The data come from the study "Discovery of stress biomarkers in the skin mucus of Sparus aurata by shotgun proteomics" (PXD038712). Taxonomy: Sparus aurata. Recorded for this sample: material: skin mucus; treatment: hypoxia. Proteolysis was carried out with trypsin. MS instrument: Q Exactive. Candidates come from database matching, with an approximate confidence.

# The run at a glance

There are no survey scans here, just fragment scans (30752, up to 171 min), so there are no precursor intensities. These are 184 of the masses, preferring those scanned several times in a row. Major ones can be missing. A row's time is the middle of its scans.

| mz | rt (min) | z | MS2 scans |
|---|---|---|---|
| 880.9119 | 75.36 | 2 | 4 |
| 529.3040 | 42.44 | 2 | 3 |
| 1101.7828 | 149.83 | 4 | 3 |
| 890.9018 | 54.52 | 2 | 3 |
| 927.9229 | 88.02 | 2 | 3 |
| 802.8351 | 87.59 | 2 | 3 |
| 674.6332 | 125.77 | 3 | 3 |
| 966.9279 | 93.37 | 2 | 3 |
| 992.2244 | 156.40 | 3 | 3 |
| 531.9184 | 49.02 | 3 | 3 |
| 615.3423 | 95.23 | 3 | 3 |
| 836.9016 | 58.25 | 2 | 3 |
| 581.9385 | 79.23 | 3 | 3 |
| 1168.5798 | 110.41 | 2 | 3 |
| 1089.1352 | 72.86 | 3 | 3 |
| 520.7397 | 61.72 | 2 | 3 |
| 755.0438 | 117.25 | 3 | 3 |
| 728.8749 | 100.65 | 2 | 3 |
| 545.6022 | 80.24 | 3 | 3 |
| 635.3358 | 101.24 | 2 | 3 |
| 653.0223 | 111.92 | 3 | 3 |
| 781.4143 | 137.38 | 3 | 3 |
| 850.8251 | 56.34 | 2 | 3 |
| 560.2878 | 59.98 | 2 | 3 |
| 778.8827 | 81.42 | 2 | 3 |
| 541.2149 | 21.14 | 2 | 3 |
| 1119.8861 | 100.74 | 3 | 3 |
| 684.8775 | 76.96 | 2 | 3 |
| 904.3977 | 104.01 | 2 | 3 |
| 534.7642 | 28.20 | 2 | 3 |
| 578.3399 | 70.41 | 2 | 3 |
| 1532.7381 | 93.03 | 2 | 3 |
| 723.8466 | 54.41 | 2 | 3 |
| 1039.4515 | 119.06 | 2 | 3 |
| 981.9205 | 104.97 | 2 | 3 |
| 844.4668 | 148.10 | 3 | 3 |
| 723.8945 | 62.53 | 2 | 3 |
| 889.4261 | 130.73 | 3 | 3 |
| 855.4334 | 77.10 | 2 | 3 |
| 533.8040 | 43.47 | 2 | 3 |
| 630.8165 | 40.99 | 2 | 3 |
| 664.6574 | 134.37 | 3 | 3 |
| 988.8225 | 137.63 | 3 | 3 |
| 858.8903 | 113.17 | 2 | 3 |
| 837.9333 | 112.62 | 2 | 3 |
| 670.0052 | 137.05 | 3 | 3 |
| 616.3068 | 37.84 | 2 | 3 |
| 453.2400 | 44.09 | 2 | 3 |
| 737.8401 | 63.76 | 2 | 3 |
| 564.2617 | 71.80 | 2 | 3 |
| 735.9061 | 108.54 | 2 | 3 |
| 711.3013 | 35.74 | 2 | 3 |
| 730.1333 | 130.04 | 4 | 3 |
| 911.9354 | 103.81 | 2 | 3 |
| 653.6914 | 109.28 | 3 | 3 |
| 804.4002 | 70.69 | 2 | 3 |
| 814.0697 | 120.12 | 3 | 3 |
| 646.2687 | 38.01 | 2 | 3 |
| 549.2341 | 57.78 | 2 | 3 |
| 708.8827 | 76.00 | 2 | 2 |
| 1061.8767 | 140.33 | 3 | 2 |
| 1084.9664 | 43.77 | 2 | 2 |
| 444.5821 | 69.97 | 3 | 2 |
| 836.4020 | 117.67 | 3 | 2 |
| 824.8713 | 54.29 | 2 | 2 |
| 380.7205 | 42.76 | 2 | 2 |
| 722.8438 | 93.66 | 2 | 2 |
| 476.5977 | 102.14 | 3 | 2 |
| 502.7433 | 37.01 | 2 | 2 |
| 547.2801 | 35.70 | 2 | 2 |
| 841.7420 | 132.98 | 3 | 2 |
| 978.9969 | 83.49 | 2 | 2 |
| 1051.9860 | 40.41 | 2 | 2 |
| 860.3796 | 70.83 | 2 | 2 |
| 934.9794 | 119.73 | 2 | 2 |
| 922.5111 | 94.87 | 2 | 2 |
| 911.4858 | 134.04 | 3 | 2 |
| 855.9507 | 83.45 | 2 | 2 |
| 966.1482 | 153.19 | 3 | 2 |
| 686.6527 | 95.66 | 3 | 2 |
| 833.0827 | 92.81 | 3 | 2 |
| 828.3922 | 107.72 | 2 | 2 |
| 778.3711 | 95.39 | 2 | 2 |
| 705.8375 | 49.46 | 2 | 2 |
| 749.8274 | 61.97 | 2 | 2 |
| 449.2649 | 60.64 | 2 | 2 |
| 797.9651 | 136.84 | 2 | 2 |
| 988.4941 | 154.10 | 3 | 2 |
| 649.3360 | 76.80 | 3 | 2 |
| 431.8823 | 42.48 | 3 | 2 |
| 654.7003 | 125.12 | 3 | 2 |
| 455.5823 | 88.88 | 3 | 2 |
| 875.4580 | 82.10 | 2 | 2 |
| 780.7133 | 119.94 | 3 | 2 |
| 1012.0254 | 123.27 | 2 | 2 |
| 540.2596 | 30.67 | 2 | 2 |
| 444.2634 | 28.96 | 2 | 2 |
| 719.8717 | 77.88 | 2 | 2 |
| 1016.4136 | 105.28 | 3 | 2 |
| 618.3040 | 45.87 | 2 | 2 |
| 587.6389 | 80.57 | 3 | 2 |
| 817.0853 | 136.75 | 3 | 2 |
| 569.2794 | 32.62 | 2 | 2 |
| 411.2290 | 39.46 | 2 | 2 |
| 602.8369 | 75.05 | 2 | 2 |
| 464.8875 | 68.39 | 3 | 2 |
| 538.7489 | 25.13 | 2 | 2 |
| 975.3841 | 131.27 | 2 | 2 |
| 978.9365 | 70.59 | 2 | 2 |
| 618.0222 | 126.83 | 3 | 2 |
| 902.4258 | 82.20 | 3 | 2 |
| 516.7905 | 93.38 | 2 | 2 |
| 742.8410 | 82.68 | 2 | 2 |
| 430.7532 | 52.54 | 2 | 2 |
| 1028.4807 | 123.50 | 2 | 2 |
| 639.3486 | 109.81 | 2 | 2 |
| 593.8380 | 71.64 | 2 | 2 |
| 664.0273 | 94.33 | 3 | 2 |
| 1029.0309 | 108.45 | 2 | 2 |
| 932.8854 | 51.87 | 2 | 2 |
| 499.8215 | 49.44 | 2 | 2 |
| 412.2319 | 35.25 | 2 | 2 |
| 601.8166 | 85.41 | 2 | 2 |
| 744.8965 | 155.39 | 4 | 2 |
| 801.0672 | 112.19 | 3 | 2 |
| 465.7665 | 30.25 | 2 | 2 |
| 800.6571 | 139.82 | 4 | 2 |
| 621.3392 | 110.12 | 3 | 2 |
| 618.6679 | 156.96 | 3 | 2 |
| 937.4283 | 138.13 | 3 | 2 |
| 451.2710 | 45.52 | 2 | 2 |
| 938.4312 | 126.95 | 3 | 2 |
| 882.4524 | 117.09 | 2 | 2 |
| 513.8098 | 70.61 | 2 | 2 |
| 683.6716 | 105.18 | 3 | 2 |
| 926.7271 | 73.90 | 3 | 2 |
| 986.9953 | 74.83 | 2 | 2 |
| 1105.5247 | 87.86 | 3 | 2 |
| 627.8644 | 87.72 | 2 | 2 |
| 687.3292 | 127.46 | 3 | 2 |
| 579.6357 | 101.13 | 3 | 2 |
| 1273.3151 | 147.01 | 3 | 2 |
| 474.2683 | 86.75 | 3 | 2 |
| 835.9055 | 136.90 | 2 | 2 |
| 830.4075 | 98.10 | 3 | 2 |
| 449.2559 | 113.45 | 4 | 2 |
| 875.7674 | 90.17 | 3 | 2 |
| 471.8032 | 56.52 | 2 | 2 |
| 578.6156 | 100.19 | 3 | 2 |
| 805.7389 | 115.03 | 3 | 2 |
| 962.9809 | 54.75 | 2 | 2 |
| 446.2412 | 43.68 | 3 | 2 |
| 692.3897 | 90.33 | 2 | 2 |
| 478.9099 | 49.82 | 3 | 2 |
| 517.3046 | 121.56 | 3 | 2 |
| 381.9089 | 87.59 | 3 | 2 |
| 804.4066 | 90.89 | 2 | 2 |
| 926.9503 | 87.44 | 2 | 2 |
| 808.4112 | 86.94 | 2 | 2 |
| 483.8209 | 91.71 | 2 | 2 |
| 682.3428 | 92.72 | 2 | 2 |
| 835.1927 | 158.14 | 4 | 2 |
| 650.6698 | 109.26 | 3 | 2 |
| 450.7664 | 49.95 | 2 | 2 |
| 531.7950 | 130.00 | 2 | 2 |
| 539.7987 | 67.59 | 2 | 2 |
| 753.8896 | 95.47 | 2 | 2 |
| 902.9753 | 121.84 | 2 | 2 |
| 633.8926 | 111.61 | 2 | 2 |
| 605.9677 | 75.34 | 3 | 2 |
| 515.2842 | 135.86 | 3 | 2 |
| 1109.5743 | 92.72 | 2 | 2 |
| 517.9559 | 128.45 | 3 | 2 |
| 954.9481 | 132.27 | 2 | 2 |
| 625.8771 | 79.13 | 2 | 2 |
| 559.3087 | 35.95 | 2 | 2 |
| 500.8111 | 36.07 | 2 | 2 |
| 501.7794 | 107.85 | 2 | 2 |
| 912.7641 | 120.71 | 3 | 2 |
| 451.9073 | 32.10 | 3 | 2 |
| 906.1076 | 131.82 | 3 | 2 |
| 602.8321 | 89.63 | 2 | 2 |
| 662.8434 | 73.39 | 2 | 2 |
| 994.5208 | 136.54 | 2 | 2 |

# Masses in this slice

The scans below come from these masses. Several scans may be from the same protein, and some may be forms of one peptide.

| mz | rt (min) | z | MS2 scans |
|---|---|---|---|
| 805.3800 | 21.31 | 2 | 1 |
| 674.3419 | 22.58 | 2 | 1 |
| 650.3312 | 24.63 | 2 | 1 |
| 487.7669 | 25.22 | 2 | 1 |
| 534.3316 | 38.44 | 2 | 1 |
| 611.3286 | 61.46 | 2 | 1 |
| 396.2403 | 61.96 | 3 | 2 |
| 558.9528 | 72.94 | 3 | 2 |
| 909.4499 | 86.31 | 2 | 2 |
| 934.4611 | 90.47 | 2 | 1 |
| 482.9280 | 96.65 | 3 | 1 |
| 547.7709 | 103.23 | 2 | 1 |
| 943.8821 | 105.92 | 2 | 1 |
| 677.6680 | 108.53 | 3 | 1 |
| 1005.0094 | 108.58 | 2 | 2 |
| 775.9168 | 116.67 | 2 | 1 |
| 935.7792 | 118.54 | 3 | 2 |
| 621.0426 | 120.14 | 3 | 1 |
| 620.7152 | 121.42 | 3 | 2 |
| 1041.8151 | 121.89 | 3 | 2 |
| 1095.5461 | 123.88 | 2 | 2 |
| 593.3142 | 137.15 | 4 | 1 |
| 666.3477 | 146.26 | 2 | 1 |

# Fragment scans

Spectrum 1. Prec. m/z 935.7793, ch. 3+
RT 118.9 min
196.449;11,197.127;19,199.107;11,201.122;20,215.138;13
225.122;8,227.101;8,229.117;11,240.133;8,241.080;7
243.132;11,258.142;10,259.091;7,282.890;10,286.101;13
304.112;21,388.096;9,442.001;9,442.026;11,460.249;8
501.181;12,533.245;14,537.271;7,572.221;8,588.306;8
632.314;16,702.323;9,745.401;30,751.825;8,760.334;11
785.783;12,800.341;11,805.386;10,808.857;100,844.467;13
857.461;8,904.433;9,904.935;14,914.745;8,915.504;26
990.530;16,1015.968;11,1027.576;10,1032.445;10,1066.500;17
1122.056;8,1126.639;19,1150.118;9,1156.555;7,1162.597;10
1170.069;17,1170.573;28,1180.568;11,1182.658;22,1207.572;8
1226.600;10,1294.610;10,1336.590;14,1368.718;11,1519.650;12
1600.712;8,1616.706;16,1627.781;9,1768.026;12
Top hit: VTVTFNVNNSIPPNFEDEAEQGQQK (fairly high, 90%)
Source protein: Complement component 1 Q subcomponent-binding protein, mitochondrial (C1QBP, A0A671TRC9)
Peaks accounted for: 808.857 y14^2; 201.122 b2; 1616.706 y14; 1519.650 y13; 800.341 y14-NH3^2; 760.334 y13^2; 1032.445 y9; 258.142 y2-NH3; 1627.781 b15-NH3; 460.249 y4; 751.825 y13-NH3^2; 588.306 y5

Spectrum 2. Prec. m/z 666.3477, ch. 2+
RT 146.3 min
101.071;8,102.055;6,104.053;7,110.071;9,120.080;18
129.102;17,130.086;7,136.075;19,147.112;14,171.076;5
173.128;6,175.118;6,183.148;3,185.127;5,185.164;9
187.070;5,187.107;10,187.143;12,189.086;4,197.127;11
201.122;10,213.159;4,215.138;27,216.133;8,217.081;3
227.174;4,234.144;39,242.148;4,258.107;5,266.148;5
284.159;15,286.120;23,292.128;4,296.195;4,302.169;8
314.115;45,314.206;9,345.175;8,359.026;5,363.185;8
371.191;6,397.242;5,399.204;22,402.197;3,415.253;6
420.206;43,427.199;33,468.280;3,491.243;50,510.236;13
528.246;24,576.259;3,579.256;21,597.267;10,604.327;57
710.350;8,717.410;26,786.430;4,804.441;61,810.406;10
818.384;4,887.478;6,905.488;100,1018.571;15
Top hit: C[Pyro-carbamidomethyl]AVITSILAGESK (medium, 70%)
Source protein: F5/8 type C domain-containing protein (A0A671TNG7), if the peptide is right
Peaks accounted for: 905.488 y9; 804.441 y8; 604.327 y6; 491.243 y5; 314.115 b3; 420.206 y4; 234.144 y2; 427.199 b4; 215.138 internal-IT; 717.410 y7; 528.246 b5; 286.120 a3; 399.204 a4; 129.102 y1-H2O; 284.159 internal-ITS-H2O; 1018.571 y10; 147.112 y1; 510.236 b5-H2O; 187.143 internal-IT-CO; 197.127 internal-IT-H2O; 597.267 b6-H2O; 201.122 internal-SI; 314.206 internal-VIT; 185.164 internal-VI-CO; 363.185 y3; 302.169 internal-ITS; 710.350 b7-H2O; 345.175 y3-H2O; 216.133 y2-H2O; 130.086 y1-NH3; 102.055 imm(E); 173.128 internal-SI-CO; 887.478 y9-H2O; 371.191 internal-LAGE; 415.253 internal-ITSI; 258.107 internal-AGE; 171.076 internal-TS-H2O; 185.127 internal-LA; 187.070 internal-GE; 242.148 internal-LAG; 296.195 internal-VIT-H2O; 189.086 internal-TS; 213.159 internal-VI; 227.174 internal-IL; 786.430 y8-H2O; 217.081 internal-ES; 402.197 y4-H2O

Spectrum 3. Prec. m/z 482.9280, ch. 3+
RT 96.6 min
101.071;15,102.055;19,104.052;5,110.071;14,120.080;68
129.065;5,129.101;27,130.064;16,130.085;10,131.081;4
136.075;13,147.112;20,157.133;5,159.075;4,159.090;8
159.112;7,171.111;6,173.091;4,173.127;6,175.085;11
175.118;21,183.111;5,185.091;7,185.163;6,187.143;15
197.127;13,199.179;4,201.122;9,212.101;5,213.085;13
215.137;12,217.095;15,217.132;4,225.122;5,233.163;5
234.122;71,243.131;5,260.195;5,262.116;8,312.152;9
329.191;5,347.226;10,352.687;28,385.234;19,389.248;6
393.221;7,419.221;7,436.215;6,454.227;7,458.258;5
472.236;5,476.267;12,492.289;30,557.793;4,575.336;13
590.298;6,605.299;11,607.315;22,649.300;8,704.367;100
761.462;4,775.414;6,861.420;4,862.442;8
Top hit: EIQTLSAEVESLK (high, 99%)
Source protein: Arginine--tRNA ligase, cytoplasmic (RARS1, A0A671U902)
Peaks accounted for: 129.101 y1-H2O; 147.112 y1; 102.055 a1; 101.071 imm(Q); 575.336 y5; 215.137 a2; 476.267 y4; 130.085 y1-NH3; 347.226 y3; 862.442 y8; 454.227 b4-H2O; 775.414 y7; 225.122 b2-H2O; 260.195 y2; 458.258 y4-H2O; 243.131 b2; 472.236 b4

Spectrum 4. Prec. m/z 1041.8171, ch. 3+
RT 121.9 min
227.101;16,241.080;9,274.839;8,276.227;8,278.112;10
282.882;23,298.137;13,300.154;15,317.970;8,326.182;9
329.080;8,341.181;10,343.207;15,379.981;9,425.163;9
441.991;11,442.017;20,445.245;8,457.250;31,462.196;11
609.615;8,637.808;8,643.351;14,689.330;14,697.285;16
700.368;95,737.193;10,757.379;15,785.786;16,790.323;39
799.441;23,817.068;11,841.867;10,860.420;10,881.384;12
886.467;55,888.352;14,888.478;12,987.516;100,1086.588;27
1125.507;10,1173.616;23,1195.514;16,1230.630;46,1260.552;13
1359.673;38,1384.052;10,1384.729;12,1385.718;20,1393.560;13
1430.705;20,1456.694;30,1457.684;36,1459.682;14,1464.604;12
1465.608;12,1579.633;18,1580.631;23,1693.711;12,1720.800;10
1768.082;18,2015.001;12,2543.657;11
Top hit: none found

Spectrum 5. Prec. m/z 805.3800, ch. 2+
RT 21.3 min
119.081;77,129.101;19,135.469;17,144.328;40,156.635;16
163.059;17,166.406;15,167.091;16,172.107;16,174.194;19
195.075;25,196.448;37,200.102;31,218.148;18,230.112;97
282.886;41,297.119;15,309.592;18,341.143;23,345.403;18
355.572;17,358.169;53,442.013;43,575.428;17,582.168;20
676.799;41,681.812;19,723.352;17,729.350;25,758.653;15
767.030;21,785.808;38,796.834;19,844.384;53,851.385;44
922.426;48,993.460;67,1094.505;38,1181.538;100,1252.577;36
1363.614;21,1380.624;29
Top hit: TQQASTAADQSATMAK (high, 99%)
Source protein: Bridge-like lipid transfer protein family member 3B (BLTP3B, A0A671VSM0)
Peaks accounted for: 1181.538 y12; 230.112 b2; 993.460 y10; 358.169 b3; 922.426 y9; 851.385 y8; 1094.505 y11; 1252.577 y13; 200.102 internal-QA; 1380.624 y14; 341.143 b3-NH3; 1363.614 y14-NH3; 681.812 y14-H2O^2; 129.101 y1-H2O; 218.148 y2; 172.107 internal-QA-CO

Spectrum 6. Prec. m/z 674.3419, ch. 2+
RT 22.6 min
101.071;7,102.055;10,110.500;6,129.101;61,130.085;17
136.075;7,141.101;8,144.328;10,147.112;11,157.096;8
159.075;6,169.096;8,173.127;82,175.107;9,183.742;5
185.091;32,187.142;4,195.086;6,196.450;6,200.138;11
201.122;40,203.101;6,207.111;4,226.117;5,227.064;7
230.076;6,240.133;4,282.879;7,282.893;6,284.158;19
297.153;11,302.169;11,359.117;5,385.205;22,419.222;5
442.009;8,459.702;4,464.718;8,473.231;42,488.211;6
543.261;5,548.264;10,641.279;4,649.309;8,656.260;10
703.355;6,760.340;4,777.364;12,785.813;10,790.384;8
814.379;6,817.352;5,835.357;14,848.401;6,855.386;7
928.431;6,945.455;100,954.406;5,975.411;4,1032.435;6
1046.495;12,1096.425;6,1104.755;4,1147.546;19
Top hit: SITTPAQTENSAK (high, 99%)
Source protein: Gastrula zinc finger protein XlCGF48.2-like (LOC115595450, A0A671Z2J0)
Peaks accounted for: 945.455 y9; 173.127 a2; 129.101 y1-H2O; 473.231 y9^2; 201.122 b2; 185.091 internal-TT-H2O; 385.205 b4-H2O; 1147.546 y11; 284.158 b3-H2O; 130.085 y1-NH3; 1046.495 y10; 777.364 y7; 200.138 y2-H2O; 147.112 y1; 302.169 b3; 297.153 internal-PAQ; 102.055 imm(E); 548.264 y5; 175.107 internal-TT-CO; 169.096 internal-PA; 464.718 y9-NH3^2; 649.309 y6; 141.101 internal-PA-CO; 101.071 imm(Q); 848.401 y8; 928.431 y9-NH3; 159.075 internal-SA; 203.101 internal-TT; 419.222 y4; 641.279 internal-PAQTEN; 760.340 y7-NH3

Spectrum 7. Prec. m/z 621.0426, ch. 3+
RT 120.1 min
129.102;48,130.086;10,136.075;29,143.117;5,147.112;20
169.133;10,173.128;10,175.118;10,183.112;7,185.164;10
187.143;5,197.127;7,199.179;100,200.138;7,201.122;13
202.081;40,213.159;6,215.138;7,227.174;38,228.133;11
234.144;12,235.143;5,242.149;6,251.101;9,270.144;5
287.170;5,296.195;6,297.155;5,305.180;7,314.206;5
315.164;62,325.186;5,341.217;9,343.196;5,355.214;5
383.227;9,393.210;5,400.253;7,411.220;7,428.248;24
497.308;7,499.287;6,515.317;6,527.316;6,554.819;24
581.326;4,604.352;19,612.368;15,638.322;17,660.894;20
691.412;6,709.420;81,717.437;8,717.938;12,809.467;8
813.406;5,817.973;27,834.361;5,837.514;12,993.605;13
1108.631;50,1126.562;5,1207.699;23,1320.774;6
Top hit: LLSNLLVN[Deamidated]GVKPPPLASK (high, 99%)
Source protein: Arginine--tRNA ligase, cytoplasmic (RARS1, A0A671U902)
Peaks accounted for: 199.179 a2; 709.420 y7; 315.164 internal-LSN; 1108.631 y11; 129.102 y1-H2O; 202.081 internal-SN; 227.174 b2; 817.973 y16^2; 428.248 b4; 554.819 y11^2; 1207.699 y12; 147.112 y1; 660.894 y13^2; 604.352 y12^2; 612.368 y6; 201.122 y4-NH3^2; 993.605 y10; 837.514 y8; 717.938 y14^2+i; 234.144 y2; 228.133 internal-NL; 185.164 internal-LV-CO; 130.086 y1-NH3; 341.217 internal-NLL; 809.467 y16-NH3^2; 717.437 y14^2; 200.138 internal-NL-CO; 411.220 b4-NH3; 305.180 y3; 400.253 y4-H2O; 497.308 y10^2; 213.159 internal-LV; 691.412 y7-H2O; 1320.774 y13; 515.317 y5; 296.195 b3-H2O; 314.206 b3; 297.155 internal-LSN-H2O; 287.170 y3-H2O; 355.214 y7^2

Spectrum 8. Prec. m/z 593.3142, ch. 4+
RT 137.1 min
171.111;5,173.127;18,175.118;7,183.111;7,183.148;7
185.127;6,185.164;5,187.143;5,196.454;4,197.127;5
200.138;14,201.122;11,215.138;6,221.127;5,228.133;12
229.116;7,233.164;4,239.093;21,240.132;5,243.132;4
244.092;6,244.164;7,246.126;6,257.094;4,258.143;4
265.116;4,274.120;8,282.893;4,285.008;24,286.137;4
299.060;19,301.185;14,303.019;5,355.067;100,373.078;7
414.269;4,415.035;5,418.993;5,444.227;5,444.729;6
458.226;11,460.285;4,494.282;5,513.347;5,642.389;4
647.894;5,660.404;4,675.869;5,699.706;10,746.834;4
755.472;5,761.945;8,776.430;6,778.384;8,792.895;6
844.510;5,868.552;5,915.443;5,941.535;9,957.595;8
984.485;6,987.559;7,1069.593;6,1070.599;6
Top hit: LC[Carbamidomethyl]PPDHFALHIQSGVANVIGPK (fairly high, 90%)
Source protein: FAM3 metabolism regulating signaling molecule D (FAM3D, A0A671W547)
Peaks accounted for: 301.185 y3; 699.706 y20^3; 941.535 y10; 274.120 b2; 244.164 y2; 1070.599 y11+i; 1069.593 y11; 246.126 a2; 414.269 y4

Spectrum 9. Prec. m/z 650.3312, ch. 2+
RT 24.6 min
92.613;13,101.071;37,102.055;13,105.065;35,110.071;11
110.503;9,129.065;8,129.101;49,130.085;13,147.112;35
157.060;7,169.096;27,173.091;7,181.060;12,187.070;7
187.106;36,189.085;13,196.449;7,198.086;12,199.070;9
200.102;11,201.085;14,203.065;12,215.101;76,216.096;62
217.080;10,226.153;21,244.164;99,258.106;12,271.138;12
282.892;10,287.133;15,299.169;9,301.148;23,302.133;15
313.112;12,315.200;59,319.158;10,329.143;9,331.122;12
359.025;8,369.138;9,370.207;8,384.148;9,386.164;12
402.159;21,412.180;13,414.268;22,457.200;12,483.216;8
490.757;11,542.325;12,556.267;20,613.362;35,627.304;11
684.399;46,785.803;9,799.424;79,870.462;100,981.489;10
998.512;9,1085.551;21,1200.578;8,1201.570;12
Top hit: VDSQADAAQVAPK (high, 99%)
Source protein: Ribosome quality control complex subunit NEMF (NEMF, A0A671V5B2)
Peaks accounted for: 870.462 y9; 244.164 y2; 799.424 y8; 215.101 b2; 216.096 internal-SQ; 315.200 y3; 129.101 y1-H2O; 684.399 y7; 101.071 imm(Q); 187.106 a2; 147.112 y1; 613.362 y6; 169.096 internal-AP; 414.268 y4; 226.153 y2-H2O; 402.159 internal-DSQA; 1085.551 y11; 302.133 b3; 287.133 internal-SQA; 130.085 y1-NH3; 412.180 b4-H2O; 198.086 internal-SQ-H2O; 203.065 internal-DS; 313.112 internal-DSQ-H2O; 258.106 internal-ADA; 542.325 y5; 331.122 internal-DSQ; 271.138 internal-AAQ; 386.164 internal-QADA; 490.757 y10-H2O^2; 200.102 internal-QA; 981.489 y10-NH3; 329.143 internal-ADAA; 998.512 y10; 299.169 internal-AQV; 1200.578 y12; 370.207 internal-AAQV; 483.216 b5-H2O; 187.070 internal-AD

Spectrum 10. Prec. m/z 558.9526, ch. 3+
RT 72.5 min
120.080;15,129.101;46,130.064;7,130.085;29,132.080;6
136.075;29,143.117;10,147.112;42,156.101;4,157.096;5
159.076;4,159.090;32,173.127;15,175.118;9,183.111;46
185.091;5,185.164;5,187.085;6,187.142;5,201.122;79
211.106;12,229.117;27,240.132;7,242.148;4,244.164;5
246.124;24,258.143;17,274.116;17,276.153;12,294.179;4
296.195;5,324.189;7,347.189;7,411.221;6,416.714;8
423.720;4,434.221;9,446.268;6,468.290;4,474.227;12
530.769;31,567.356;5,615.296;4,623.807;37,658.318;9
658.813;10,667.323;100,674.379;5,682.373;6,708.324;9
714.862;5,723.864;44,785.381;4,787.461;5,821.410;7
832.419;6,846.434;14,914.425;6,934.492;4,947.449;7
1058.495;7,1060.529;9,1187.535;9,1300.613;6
Top hit: EVISWLDRNQSAEK (high, 99%)
Source protein: a variant or close relative of Heat shock protein 8 (HSPA8, A0A671U983)
Peaks accounted for: 667.323 y11^2; 201.122 a2; 129.101 y1-H2O; 723.864 y12^2; 147.112 y1; 623.807 y10^2; 159.090 imm(W); 530.769 y9^2; 130.085 y1-NH3; 229.117 b2; 246.124 internal-SW-CO; 258.143 y2-H2O; 274.116 internal-SW; 276.153 y2; 211.106 b2-H2O; 474.227 y8^2; 658.813 y11-NH3^2; 1060.529 y9; 434.221 y4; 416.714 y7^2; 347.189 y3; 324.189 b3-H2O; 947.449 y8; 411.221 b4-H2O; 832.419 y7; 714.862 y12-H2O^2; 159.076 internal-SA; 615.296 y10-NH3^2

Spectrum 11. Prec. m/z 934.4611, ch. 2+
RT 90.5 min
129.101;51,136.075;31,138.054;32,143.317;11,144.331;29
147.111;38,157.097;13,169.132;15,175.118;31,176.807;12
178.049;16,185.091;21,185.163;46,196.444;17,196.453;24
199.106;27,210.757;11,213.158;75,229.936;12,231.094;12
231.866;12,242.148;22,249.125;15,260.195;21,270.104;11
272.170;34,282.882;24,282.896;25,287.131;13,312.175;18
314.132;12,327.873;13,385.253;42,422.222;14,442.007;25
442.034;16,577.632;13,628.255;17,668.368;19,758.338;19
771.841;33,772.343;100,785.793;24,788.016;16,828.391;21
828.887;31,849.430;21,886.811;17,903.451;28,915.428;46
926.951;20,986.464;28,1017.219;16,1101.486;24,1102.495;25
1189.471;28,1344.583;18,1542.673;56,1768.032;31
Top hit: LVIPTDQDASC[Carbamidomethyl]PADLPR (high, 99%)
Source protein: Bridge-like lipid transfer protein family member 3B (BLTP3B, A0A671VSM0)
Peaks accounted for: 213.158 b2; 1542.673 y14; 185.163 a2; 915.428 y8; 385.253 y3; 272.170 y2; 771.841 y14^2; 175.118 y1; 986.464 y9; 1102.495 y10+i; 1101.486 y10; 828.391 y7; 668.368 y6; 1344.583 y12; 628.255 internal-PTDQDA; 314.132 internal-PTD

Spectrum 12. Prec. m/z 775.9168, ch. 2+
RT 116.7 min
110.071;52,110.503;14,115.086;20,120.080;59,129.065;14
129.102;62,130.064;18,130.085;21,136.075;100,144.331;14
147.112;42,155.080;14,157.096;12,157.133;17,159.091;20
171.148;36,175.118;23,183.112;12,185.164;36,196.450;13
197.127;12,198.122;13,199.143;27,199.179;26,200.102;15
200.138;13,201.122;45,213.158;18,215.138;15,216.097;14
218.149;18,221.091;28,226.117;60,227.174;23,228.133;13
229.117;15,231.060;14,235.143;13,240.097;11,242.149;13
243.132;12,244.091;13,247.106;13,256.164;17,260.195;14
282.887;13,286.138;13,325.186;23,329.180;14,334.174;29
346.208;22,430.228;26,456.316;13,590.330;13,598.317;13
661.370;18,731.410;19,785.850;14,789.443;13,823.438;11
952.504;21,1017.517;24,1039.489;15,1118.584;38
Top hit: YGLVTNEIAMIQAK (high, 99%)
Source protein: RNA helicase (IFIH1, A0A671Y2L6)
Peaks accounted for: 136.075 imm(Y); 129.102 y1-H2O; 201.122 y2-NH3; 147.112 y1; 1118.584 y10; 334.174 b3; 221.091 b2; 346.208 y3; 130.085 y1-NH3; 218.149 y2; 661.370 y6; 329.180 y3-NH3; 200.138 y2-H2O; 590.330 y5

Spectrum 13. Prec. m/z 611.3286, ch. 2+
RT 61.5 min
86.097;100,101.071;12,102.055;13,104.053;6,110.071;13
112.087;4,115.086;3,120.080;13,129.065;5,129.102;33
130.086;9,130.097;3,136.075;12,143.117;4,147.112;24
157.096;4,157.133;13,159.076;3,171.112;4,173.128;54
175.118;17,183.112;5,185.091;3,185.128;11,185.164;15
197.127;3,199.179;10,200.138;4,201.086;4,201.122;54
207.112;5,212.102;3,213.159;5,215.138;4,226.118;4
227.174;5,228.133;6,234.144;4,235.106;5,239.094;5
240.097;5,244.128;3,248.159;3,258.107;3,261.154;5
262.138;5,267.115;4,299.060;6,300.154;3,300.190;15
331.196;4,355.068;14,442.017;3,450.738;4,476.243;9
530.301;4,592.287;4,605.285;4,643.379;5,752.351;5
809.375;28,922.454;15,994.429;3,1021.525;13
Top hit: TVVIGFEGSANK (high, 99%)
Source protein: N(6)-L-threonylcarbamoyladenine synthase (OSGEP, A0A671VPK1)
Peaks accounted for: 86.097 imm(L/I); 173.128 a2; 201.122 b2; 129.102 y1-H2O; 809.375 y8; 147.112 y1; 300.190 b3; 185.164 internal-VI-CO; 922.454 y9; 120.080 imm(F); 1021.525 y10; 102.055 imm(E); 476.243 y5; 130.086 y1-NH3; 261.154 y2; 213.159 internal-VI; 752.351 y7; 183.112 b2-H2O; 171.112 internal-IG; 605.285 y6; 143.117 internal-IG-CO; 159.076 internal-SA; 244.128 y2-NH3

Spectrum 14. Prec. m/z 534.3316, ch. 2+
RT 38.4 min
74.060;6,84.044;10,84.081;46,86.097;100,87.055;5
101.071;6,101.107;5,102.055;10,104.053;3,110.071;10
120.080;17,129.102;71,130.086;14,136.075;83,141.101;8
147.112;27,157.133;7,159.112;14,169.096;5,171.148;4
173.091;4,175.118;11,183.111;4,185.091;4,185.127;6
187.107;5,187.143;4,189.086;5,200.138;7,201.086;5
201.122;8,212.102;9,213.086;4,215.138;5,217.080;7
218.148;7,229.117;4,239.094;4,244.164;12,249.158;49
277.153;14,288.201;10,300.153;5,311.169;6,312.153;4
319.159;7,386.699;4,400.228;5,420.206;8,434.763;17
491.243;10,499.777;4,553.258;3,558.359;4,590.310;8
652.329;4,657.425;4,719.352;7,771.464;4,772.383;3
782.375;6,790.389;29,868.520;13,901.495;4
Top hit: KAPNVINIAK (high, 99%)
Source protein: F5/8 type C domain-containing protein (A0A671TNG7)
Peaks accounted for: 86.097 imm(L/I); 129.102 y1-H2O; 84.081 imm(K-NH3); 147.112 y1; 434.763 y8^2; 130.086 y1-NH3; 868.520 y8; 201.122 y2-NH3; 200.138 b2; 218.148 y2; 311.169 internal-PNV; 101.107 a1; 87.055 imm(N); 657.425 y6; 558.359 y5; 771.464 y7; 183.111 b2-NH3
Probable co-eluting peptide: YLAEVATGDK, 2+, precursor 533.77. Ions: 277.153 b2; 319.159 y3; 420.206 y4; 491.243 y5; 590.310 y6; 719.352 y7; 790.389 y8

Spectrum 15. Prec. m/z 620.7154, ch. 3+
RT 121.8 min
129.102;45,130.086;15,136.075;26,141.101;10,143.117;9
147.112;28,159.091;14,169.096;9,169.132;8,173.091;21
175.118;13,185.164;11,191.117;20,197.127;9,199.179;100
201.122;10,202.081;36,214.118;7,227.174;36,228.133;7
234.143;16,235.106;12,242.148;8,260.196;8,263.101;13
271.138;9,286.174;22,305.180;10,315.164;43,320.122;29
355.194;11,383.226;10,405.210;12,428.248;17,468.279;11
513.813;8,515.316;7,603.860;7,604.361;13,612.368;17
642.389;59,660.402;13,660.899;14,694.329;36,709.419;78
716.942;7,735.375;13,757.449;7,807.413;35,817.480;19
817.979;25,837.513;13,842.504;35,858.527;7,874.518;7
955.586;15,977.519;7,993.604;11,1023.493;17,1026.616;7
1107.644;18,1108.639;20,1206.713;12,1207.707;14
Relative to scan 7, the neutral mass is about 0.98 Da lighter. The peaks in common include scan 7's y1, y2, y3, y5, y6, y7, y8 and y10. Shifted by that mass, divided by the ion's charge: that scan's y11 to 1107.644, y12 to 1206.713, y12^2 to 603.860, y13^2 to 660.402, y14^2 to 716.942.
Top hit: LLSNLLVNGVKPPPLASK (high, 99%)
Source protein: Arginine--tRNA ligase, cytoplasmic (RARS1, A0A671U902)
Peaks accounted for: 199.179 a2; 709.419 y7; 129.102 y1-H2O; 315.164 internal-LSN; 227.174 b2; 147.112 y1; 817.979 y16^2+i; 1108.639 y11+i; 817.480 y16^2; 1107.644 y11; 428.248 b4; 612.368 y6; 234.143 y2; 130.086 y1-NH3; 1207.707 y12+i; 660.899 y13^2+i; 660.402 y13^2; 837.513 y8; 1206.713 y12; 993.604 y10; 201.122 y4-NH3^2; 305.180 y3; 271.138 internal-VNG; 515.316 y5; 716.942 y14^2; 603.860 y12^2

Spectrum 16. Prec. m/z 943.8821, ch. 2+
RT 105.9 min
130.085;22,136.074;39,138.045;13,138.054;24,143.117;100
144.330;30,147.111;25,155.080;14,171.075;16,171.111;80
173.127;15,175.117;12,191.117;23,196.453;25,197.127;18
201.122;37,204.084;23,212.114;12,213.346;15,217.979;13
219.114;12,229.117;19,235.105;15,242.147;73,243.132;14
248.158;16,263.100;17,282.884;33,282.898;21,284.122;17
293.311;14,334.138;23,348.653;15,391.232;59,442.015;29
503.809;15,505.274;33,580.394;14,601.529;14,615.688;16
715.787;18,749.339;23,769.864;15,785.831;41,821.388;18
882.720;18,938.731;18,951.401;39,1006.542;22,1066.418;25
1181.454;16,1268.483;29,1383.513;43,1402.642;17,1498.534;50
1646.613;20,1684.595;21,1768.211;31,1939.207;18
Top hit: GIAFDDSDDSDEDNPFK (high, 99%)
Source protein: Double-strand break repair protein (MRE11, A0A671WA93)
Peaks accounted for: 143.117 a2; 171.111 b2; 242.147 b3; 391.232 y3; 1498.534 y13; 1383.513 y12; 951.401 y8; 505.274 y4; 1268.483 y11; 147.111 y1; 1066.418 y9; 749.339 y6; 334.138 internal-AFD; 130.085 y1-NH3; 263.100 internal-FD; 1181.454 y10; 235.105 internal-FD-CO

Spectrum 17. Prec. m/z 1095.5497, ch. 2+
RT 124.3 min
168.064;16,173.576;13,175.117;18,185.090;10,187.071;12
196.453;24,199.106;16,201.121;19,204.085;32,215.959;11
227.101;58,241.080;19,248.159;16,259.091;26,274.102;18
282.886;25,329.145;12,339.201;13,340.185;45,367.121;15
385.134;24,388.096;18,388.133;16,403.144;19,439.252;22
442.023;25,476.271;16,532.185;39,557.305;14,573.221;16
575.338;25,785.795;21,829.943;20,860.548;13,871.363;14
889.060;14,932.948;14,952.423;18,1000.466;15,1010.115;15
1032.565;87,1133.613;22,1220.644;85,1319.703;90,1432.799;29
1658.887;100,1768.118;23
Top hit: SGEEEPEIVSTPNFVVEVTK (high, 99%)
Source protein: Complement component 1 Q subcomponent-binding protein, mitochondrial (C1QBP, A0A671TRC9)
Peaks accounted for: 1658.887 y15; 1319.703 y12; 1032.565 y9; 1220.644 y11; 227.101 internal-EP; 340.185 internal-PEI; 532.185 b5; 1432.799 y13; 259.091 internal-EE; 575.338 y5; 385.134 b4-H2O; 1133.613 y10; 439.252 internal-PEIV; 829.943 y15^2; 241.080 internal-EE-H2O; 201.121 internal-VT; 403.144 b4; 274.102 b3; 952.423 b9-H2O; 248.159 y2; 388.133 internal-EEE; 199.106 internal-TP; 476.271 y4; 871.363 b8; 557.305 internal-PNFVV; 187.071 internal-GE

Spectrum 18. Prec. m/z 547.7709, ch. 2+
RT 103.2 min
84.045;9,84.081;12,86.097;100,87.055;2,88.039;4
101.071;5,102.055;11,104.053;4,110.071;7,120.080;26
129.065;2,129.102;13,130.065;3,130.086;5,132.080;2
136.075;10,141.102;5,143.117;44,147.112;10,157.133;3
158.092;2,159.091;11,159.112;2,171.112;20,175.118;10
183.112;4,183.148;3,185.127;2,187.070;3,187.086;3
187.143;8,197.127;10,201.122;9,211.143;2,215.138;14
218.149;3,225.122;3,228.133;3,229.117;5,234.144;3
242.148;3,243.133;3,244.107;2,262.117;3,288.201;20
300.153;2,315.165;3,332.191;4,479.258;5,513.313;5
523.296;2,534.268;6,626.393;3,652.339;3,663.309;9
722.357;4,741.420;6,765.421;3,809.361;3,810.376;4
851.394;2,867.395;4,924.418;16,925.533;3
Top hit: GLGGFEMDLR (high, 99%)
Source protein: Hypoxia up-regulated protein 1 (HYOU1, A0A671VD86)
Peaks accounted for: 86.097 imm(L/I); 143.117 a2; 120.080 imm(F); 288.201 y2; 171.112 b2; 924.418 y8; 102.055 imm(E); 175.118 y1; 201.122 internal-DL-CO; 84.045 imm(E-H2O); 663.309 y5; 534.268 y4; 229.117 internal-DL; 104.053 imm(M); 88.039 imm(D); 810.376 y6; 867.395 y7; 228.133 b3; 262.117 internal-GGF; 158.092 y1-NH3

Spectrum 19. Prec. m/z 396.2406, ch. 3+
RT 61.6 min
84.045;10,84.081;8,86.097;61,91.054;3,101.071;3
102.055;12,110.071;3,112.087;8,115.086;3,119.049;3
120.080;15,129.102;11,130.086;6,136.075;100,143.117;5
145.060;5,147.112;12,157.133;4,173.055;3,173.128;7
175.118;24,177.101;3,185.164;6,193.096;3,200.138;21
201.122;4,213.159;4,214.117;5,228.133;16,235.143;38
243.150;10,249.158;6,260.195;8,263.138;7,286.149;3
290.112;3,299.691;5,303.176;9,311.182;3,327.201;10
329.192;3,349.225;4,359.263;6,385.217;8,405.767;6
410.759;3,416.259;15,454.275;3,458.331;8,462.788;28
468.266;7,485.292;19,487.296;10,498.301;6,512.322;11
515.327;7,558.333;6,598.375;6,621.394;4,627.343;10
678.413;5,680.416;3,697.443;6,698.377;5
Top hit: YVNIVIPGRR (high, 99%)
Source protein: F5/8 type C domain-containing protein (A0A671TNG7)
Peaks accounted for: 136.075 imm(Y); 86.097 imm(L/I); 235.143 a2; 462.788 y8^2; 175.118 y1; 200.138 internal-NI-CO; 485.292 y4; 228.133 internal-NI; 512.322 y9^2; 243.150 y4^2; 327.201 internal-VNI; 112.087 imm(R-NH3); 468.266 y4-NH3; 263.138 b2; 185.164 internal-IV-CO; 405.767 y7^2; 697.443 y6; 598.375 y5; 214.117 internal-VN; 299.691 y5^2; 349.225 y6^2; 213.159 internal-IV; 454.275 y8-NH3^2; 680.416 y6-NH3; 311.182 internal-PGR

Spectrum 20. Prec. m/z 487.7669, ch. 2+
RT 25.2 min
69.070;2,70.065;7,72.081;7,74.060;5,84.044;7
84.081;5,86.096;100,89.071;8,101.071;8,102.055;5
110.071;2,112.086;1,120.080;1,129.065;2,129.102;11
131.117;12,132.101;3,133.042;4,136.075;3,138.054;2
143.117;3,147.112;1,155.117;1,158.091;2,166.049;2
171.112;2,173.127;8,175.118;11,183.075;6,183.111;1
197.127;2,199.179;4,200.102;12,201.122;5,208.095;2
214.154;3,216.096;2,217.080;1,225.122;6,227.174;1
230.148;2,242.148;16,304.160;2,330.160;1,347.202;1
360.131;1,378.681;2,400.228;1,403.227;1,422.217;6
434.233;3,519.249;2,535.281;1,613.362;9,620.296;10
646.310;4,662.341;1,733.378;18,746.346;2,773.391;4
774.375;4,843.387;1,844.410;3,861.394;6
Top hit: IQITNTER (high, 98%)
Source protein: RNA helicase (IFIH1, A0A671Y2L6)
Peaks accounted for: 86.096 imm(L/I); 733.378 y6; 242.148 b2; 175.118 y1; 620.296 y5; 101.071 imm(Q); 84.044 imm(E-H2O); 225.122 b2-NH3; 422.217 y7-H2O^2; 74.060 imm(T); 102.055 imm(E); 844.410 y7-NH3; 214.154 a2; 519.249 y4; 304.160 y2; 158.091 y1-NH3; 216.096 internal-TN; 112.086 imm(R-NH3)
Probable co-eluting peptide: AQC[Carbamidomethyl]PIVER, 2+, precursor 486.75. Ions: 200.102 b2; 360.131 b3; 403.227 y3; 613.362 y5; 773.391 y6

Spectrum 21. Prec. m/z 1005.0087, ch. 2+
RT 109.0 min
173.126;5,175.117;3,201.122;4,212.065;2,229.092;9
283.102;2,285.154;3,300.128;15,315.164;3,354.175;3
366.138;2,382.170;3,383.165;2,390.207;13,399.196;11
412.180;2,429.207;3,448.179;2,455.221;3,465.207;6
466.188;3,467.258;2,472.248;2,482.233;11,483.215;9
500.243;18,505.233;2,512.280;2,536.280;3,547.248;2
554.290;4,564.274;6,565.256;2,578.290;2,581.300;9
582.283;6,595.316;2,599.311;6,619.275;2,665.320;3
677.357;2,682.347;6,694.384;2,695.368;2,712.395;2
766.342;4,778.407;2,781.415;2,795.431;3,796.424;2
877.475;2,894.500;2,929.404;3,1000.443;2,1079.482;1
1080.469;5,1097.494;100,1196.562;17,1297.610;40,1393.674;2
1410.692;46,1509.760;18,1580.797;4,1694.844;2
Top hit: TVNNAVITVPAYFNDSQR (high, 99%)
Source protein: Heat shock protein 8 (HSPA8, A0A671U983)
Peaks accounted for: 1097.494 y9; 1410.692 y12; 1297.610 y11; 1509.760 y13; 500.243 b5; 1196.562 y10; 300.128 internal-NNA; 390.207 y3; 482.233 b5-H2O; 399.196 internal-VNNA; 581.300 b6-H2O; 229.092 internal-NN; 483.215 b5-NH3; 599.311 b6; 582.283 b6-NH3; 1080.469 y9-NH3; 173.126 a2; 1580.797 y14; 201.122 b2; 766.342 y6; 795.431 b8-H2O; 175.117 y1; 315.164 b3; 429.207 b4; 285.154 internal-NAV; 929.404 y7; 695.368 b7-NH3; 694.384 b7-H2O; 1000.443 y8; 619.275 y5; 412.180 b4-NH3; 472.248 a5; 894.500 b9-H2O; 1393.674 y12-NH3; 505.233 y4; 1694.844 y15; 712.395 b7; 1079.482 y9-H2O

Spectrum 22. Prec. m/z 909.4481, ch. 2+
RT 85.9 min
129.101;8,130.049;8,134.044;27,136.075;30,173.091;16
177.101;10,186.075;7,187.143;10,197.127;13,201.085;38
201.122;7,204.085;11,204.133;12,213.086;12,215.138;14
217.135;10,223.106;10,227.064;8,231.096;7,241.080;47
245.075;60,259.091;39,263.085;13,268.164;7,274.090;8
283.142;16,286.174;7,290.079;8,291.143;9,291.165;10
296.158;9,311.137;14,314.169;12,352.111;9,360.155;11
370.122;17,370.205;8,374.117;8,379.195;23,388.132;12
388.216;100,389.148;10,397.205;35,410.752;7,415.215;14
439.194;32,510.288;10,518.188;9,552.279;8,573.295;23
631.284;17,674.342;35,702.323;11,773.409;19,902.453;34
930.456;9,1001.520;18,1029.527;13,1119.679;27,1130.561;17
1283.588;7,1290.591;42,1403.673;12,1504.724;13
Top hit: EALTLC[Carbamidomethyl]EVEVTGQPSGK (high, 99%)
Source protein: a variant or close relative of F5/8 type C domain-containing protein (A0A671TNG7)
Peaks accounted for: 388.216 y4; 1290.591 y12; 201.085 b2; 397.205 b4-H2O; 674.342 y7; 902.453 y9; 573.295 y6; 773.409 y8; 1001.520 y10; 1130.561 y11; 173.091 a2; 415.215 b4; 215.138 internal-LT; 1504.724 y14; 197.127 internal-LT-H2O; 1403.673 y13; 314.169 b3; 204.133 y2; 291.165 y3; 187.143 internal-LT-CO; 389.148 internal-C[Carbamidomethyl]EV; 510.288 b5-H2O; 296.158 b3-H2O; 518.188 internal-C[Carbamidomethyl]EVE; 129.101 y1-H2O; 290.079 internal-C[Carbamidomethyl]E; 370.205 y4-H2O; 286.174 a3; 201.122 internal-VT

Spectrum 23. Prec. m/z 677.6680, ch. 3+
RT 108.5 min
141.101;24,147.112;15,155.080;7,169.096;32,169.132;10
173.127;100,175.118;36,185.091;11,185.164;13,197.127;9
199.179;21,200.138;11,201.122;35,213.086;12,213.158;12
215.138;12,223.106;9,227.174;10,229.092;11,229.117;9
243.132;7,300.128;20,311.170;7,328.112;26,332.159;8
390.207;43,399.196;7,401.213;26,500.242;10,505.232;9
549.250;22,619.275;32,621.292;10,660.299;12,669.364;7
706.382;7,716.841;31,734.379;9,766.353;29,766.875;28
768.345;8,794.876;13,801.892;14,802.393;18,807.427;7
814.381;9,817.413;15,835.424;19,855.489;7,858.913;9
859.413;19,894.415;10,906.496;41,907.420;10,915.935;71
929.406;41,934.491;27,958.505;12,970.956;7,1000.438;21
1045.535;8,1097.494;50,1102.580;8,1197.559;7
Top hit: unassigned

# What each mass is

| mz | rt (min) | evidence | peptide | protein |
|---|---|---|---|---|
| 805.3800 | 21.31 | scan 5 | TQQASTAADQSATMAK | BLTP3B |
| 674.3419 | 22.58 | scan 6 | SITTPAQTENSAK | Gastrula zinc finger protein XlCGF48.2-like (A0A671Z2J0) |
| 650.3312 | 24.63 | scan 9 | VDSQADAAQVAPK | NEMF |
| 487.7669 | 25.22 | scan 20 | IQITNTER | IFIH1 |
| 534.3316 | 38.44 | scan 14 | KAPNVINIAK | F5/8 type C domain-containing protein (A0A671TNG7) |
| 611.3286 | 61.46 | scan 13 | TVVIGFEGSANK | OSGEP |
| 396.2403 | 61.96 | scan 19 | YVNIVIPGRR | F5/8 type C domain-containing protein (A0A671TNG7) |
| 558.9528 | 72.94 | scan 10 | EVISWLDRNQSAEK | a variant or close relative of HSPA8 |
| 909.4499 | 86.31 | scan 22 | EALTLC[Carbamidomethyl]EVEVTGQPSGK | a variant or close relative of F5/8 type C domain-containing protein (A0A671TNG7) |
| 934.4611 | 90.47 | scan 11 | LVIPTDQDASC[Carbamidomethyl]PADLPR | BLTP3B |
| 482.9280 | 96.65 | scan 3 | EIQTLSAEVESLK | RARS1 |
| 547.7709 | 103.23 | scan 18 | GLGGFEMDLR | HYOU1 |
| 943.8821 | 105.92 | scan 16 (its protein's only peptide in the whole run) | GIAFDDSDDSDEDNPFK | MRE11 (rests on one peptide) |
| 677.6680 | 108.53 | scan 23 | unassigned | - |
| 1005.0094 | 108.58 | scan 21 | TVNNAVITVPAYFNDSQR | HSPA8 |
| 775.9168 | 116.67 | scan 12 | YGLVTNEIAMIQAK | IFIH1 |
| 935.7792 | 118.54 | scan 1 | VTVTFNVNNSIPPNFEDEAEQGQQK | C1QBP |
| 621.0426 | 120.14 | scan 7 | LLSNLLVN[Deamidated]GVKPPPLASK | RARS1 |
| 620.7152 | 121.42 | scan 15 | LLSNLLVNGVKPPPLASK | RARS1 |
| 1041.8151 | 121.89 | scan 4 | unassigned | - |
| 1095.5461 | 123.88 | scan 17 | SGEEEPEIVSTPNFVVEVTK | C1QBP |
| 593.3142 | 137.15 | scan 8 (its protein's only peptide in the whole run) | LC[Carbamidomethyl]PPDHFALHIQSGVANVIGPK | FAM3D (rests on one peptide) |
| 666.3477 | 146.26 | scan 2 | C[Pyro-carbamidomethyl]AVITSILAGESK (uncertain) | F5/8 type C domain-containing protein (A0A671TNG7), if the peptide is right |

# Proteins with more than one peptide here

- Scans 1 and 17: 2 peptides of Complement component 1 Q subcomponent-binding protein, mitochondrial (C1QBP, A0A671TRC9). These scans cover residues 136-180 of its 288 residues.
- Scans 3, 7 and 15: 2 peptides of Arginine--tRNA ligase, cytoplasmic (RARS1, A0A671U902). These scans cover residues 26-38 and 182-199 of its 668 residues.
- Scans 5 and 11: 2 peptides of Bridge-like lipid transfer protein family member 3B (BLTP3B, A0A671VSM0). These scans cover residues 292-307 and 623-639 of its 1493 residues.
- Scans 10 and 21: 2 peptides of Heat shock protein 8 (HSPA8, A0A671U983) or of its close relatives.
- Scans 12 and 20: 2 peptides of RNA helicase (IFIH1, A0A671Y2L6). These scans cover residues 615-622 and 754-767 of its 979 residues.
- Scans 14, 19 and 22: 3 peptides of F5/8 type C domain-containing protein (A0A671TNG7) or of its close relatives. Scan 2 may belong here too.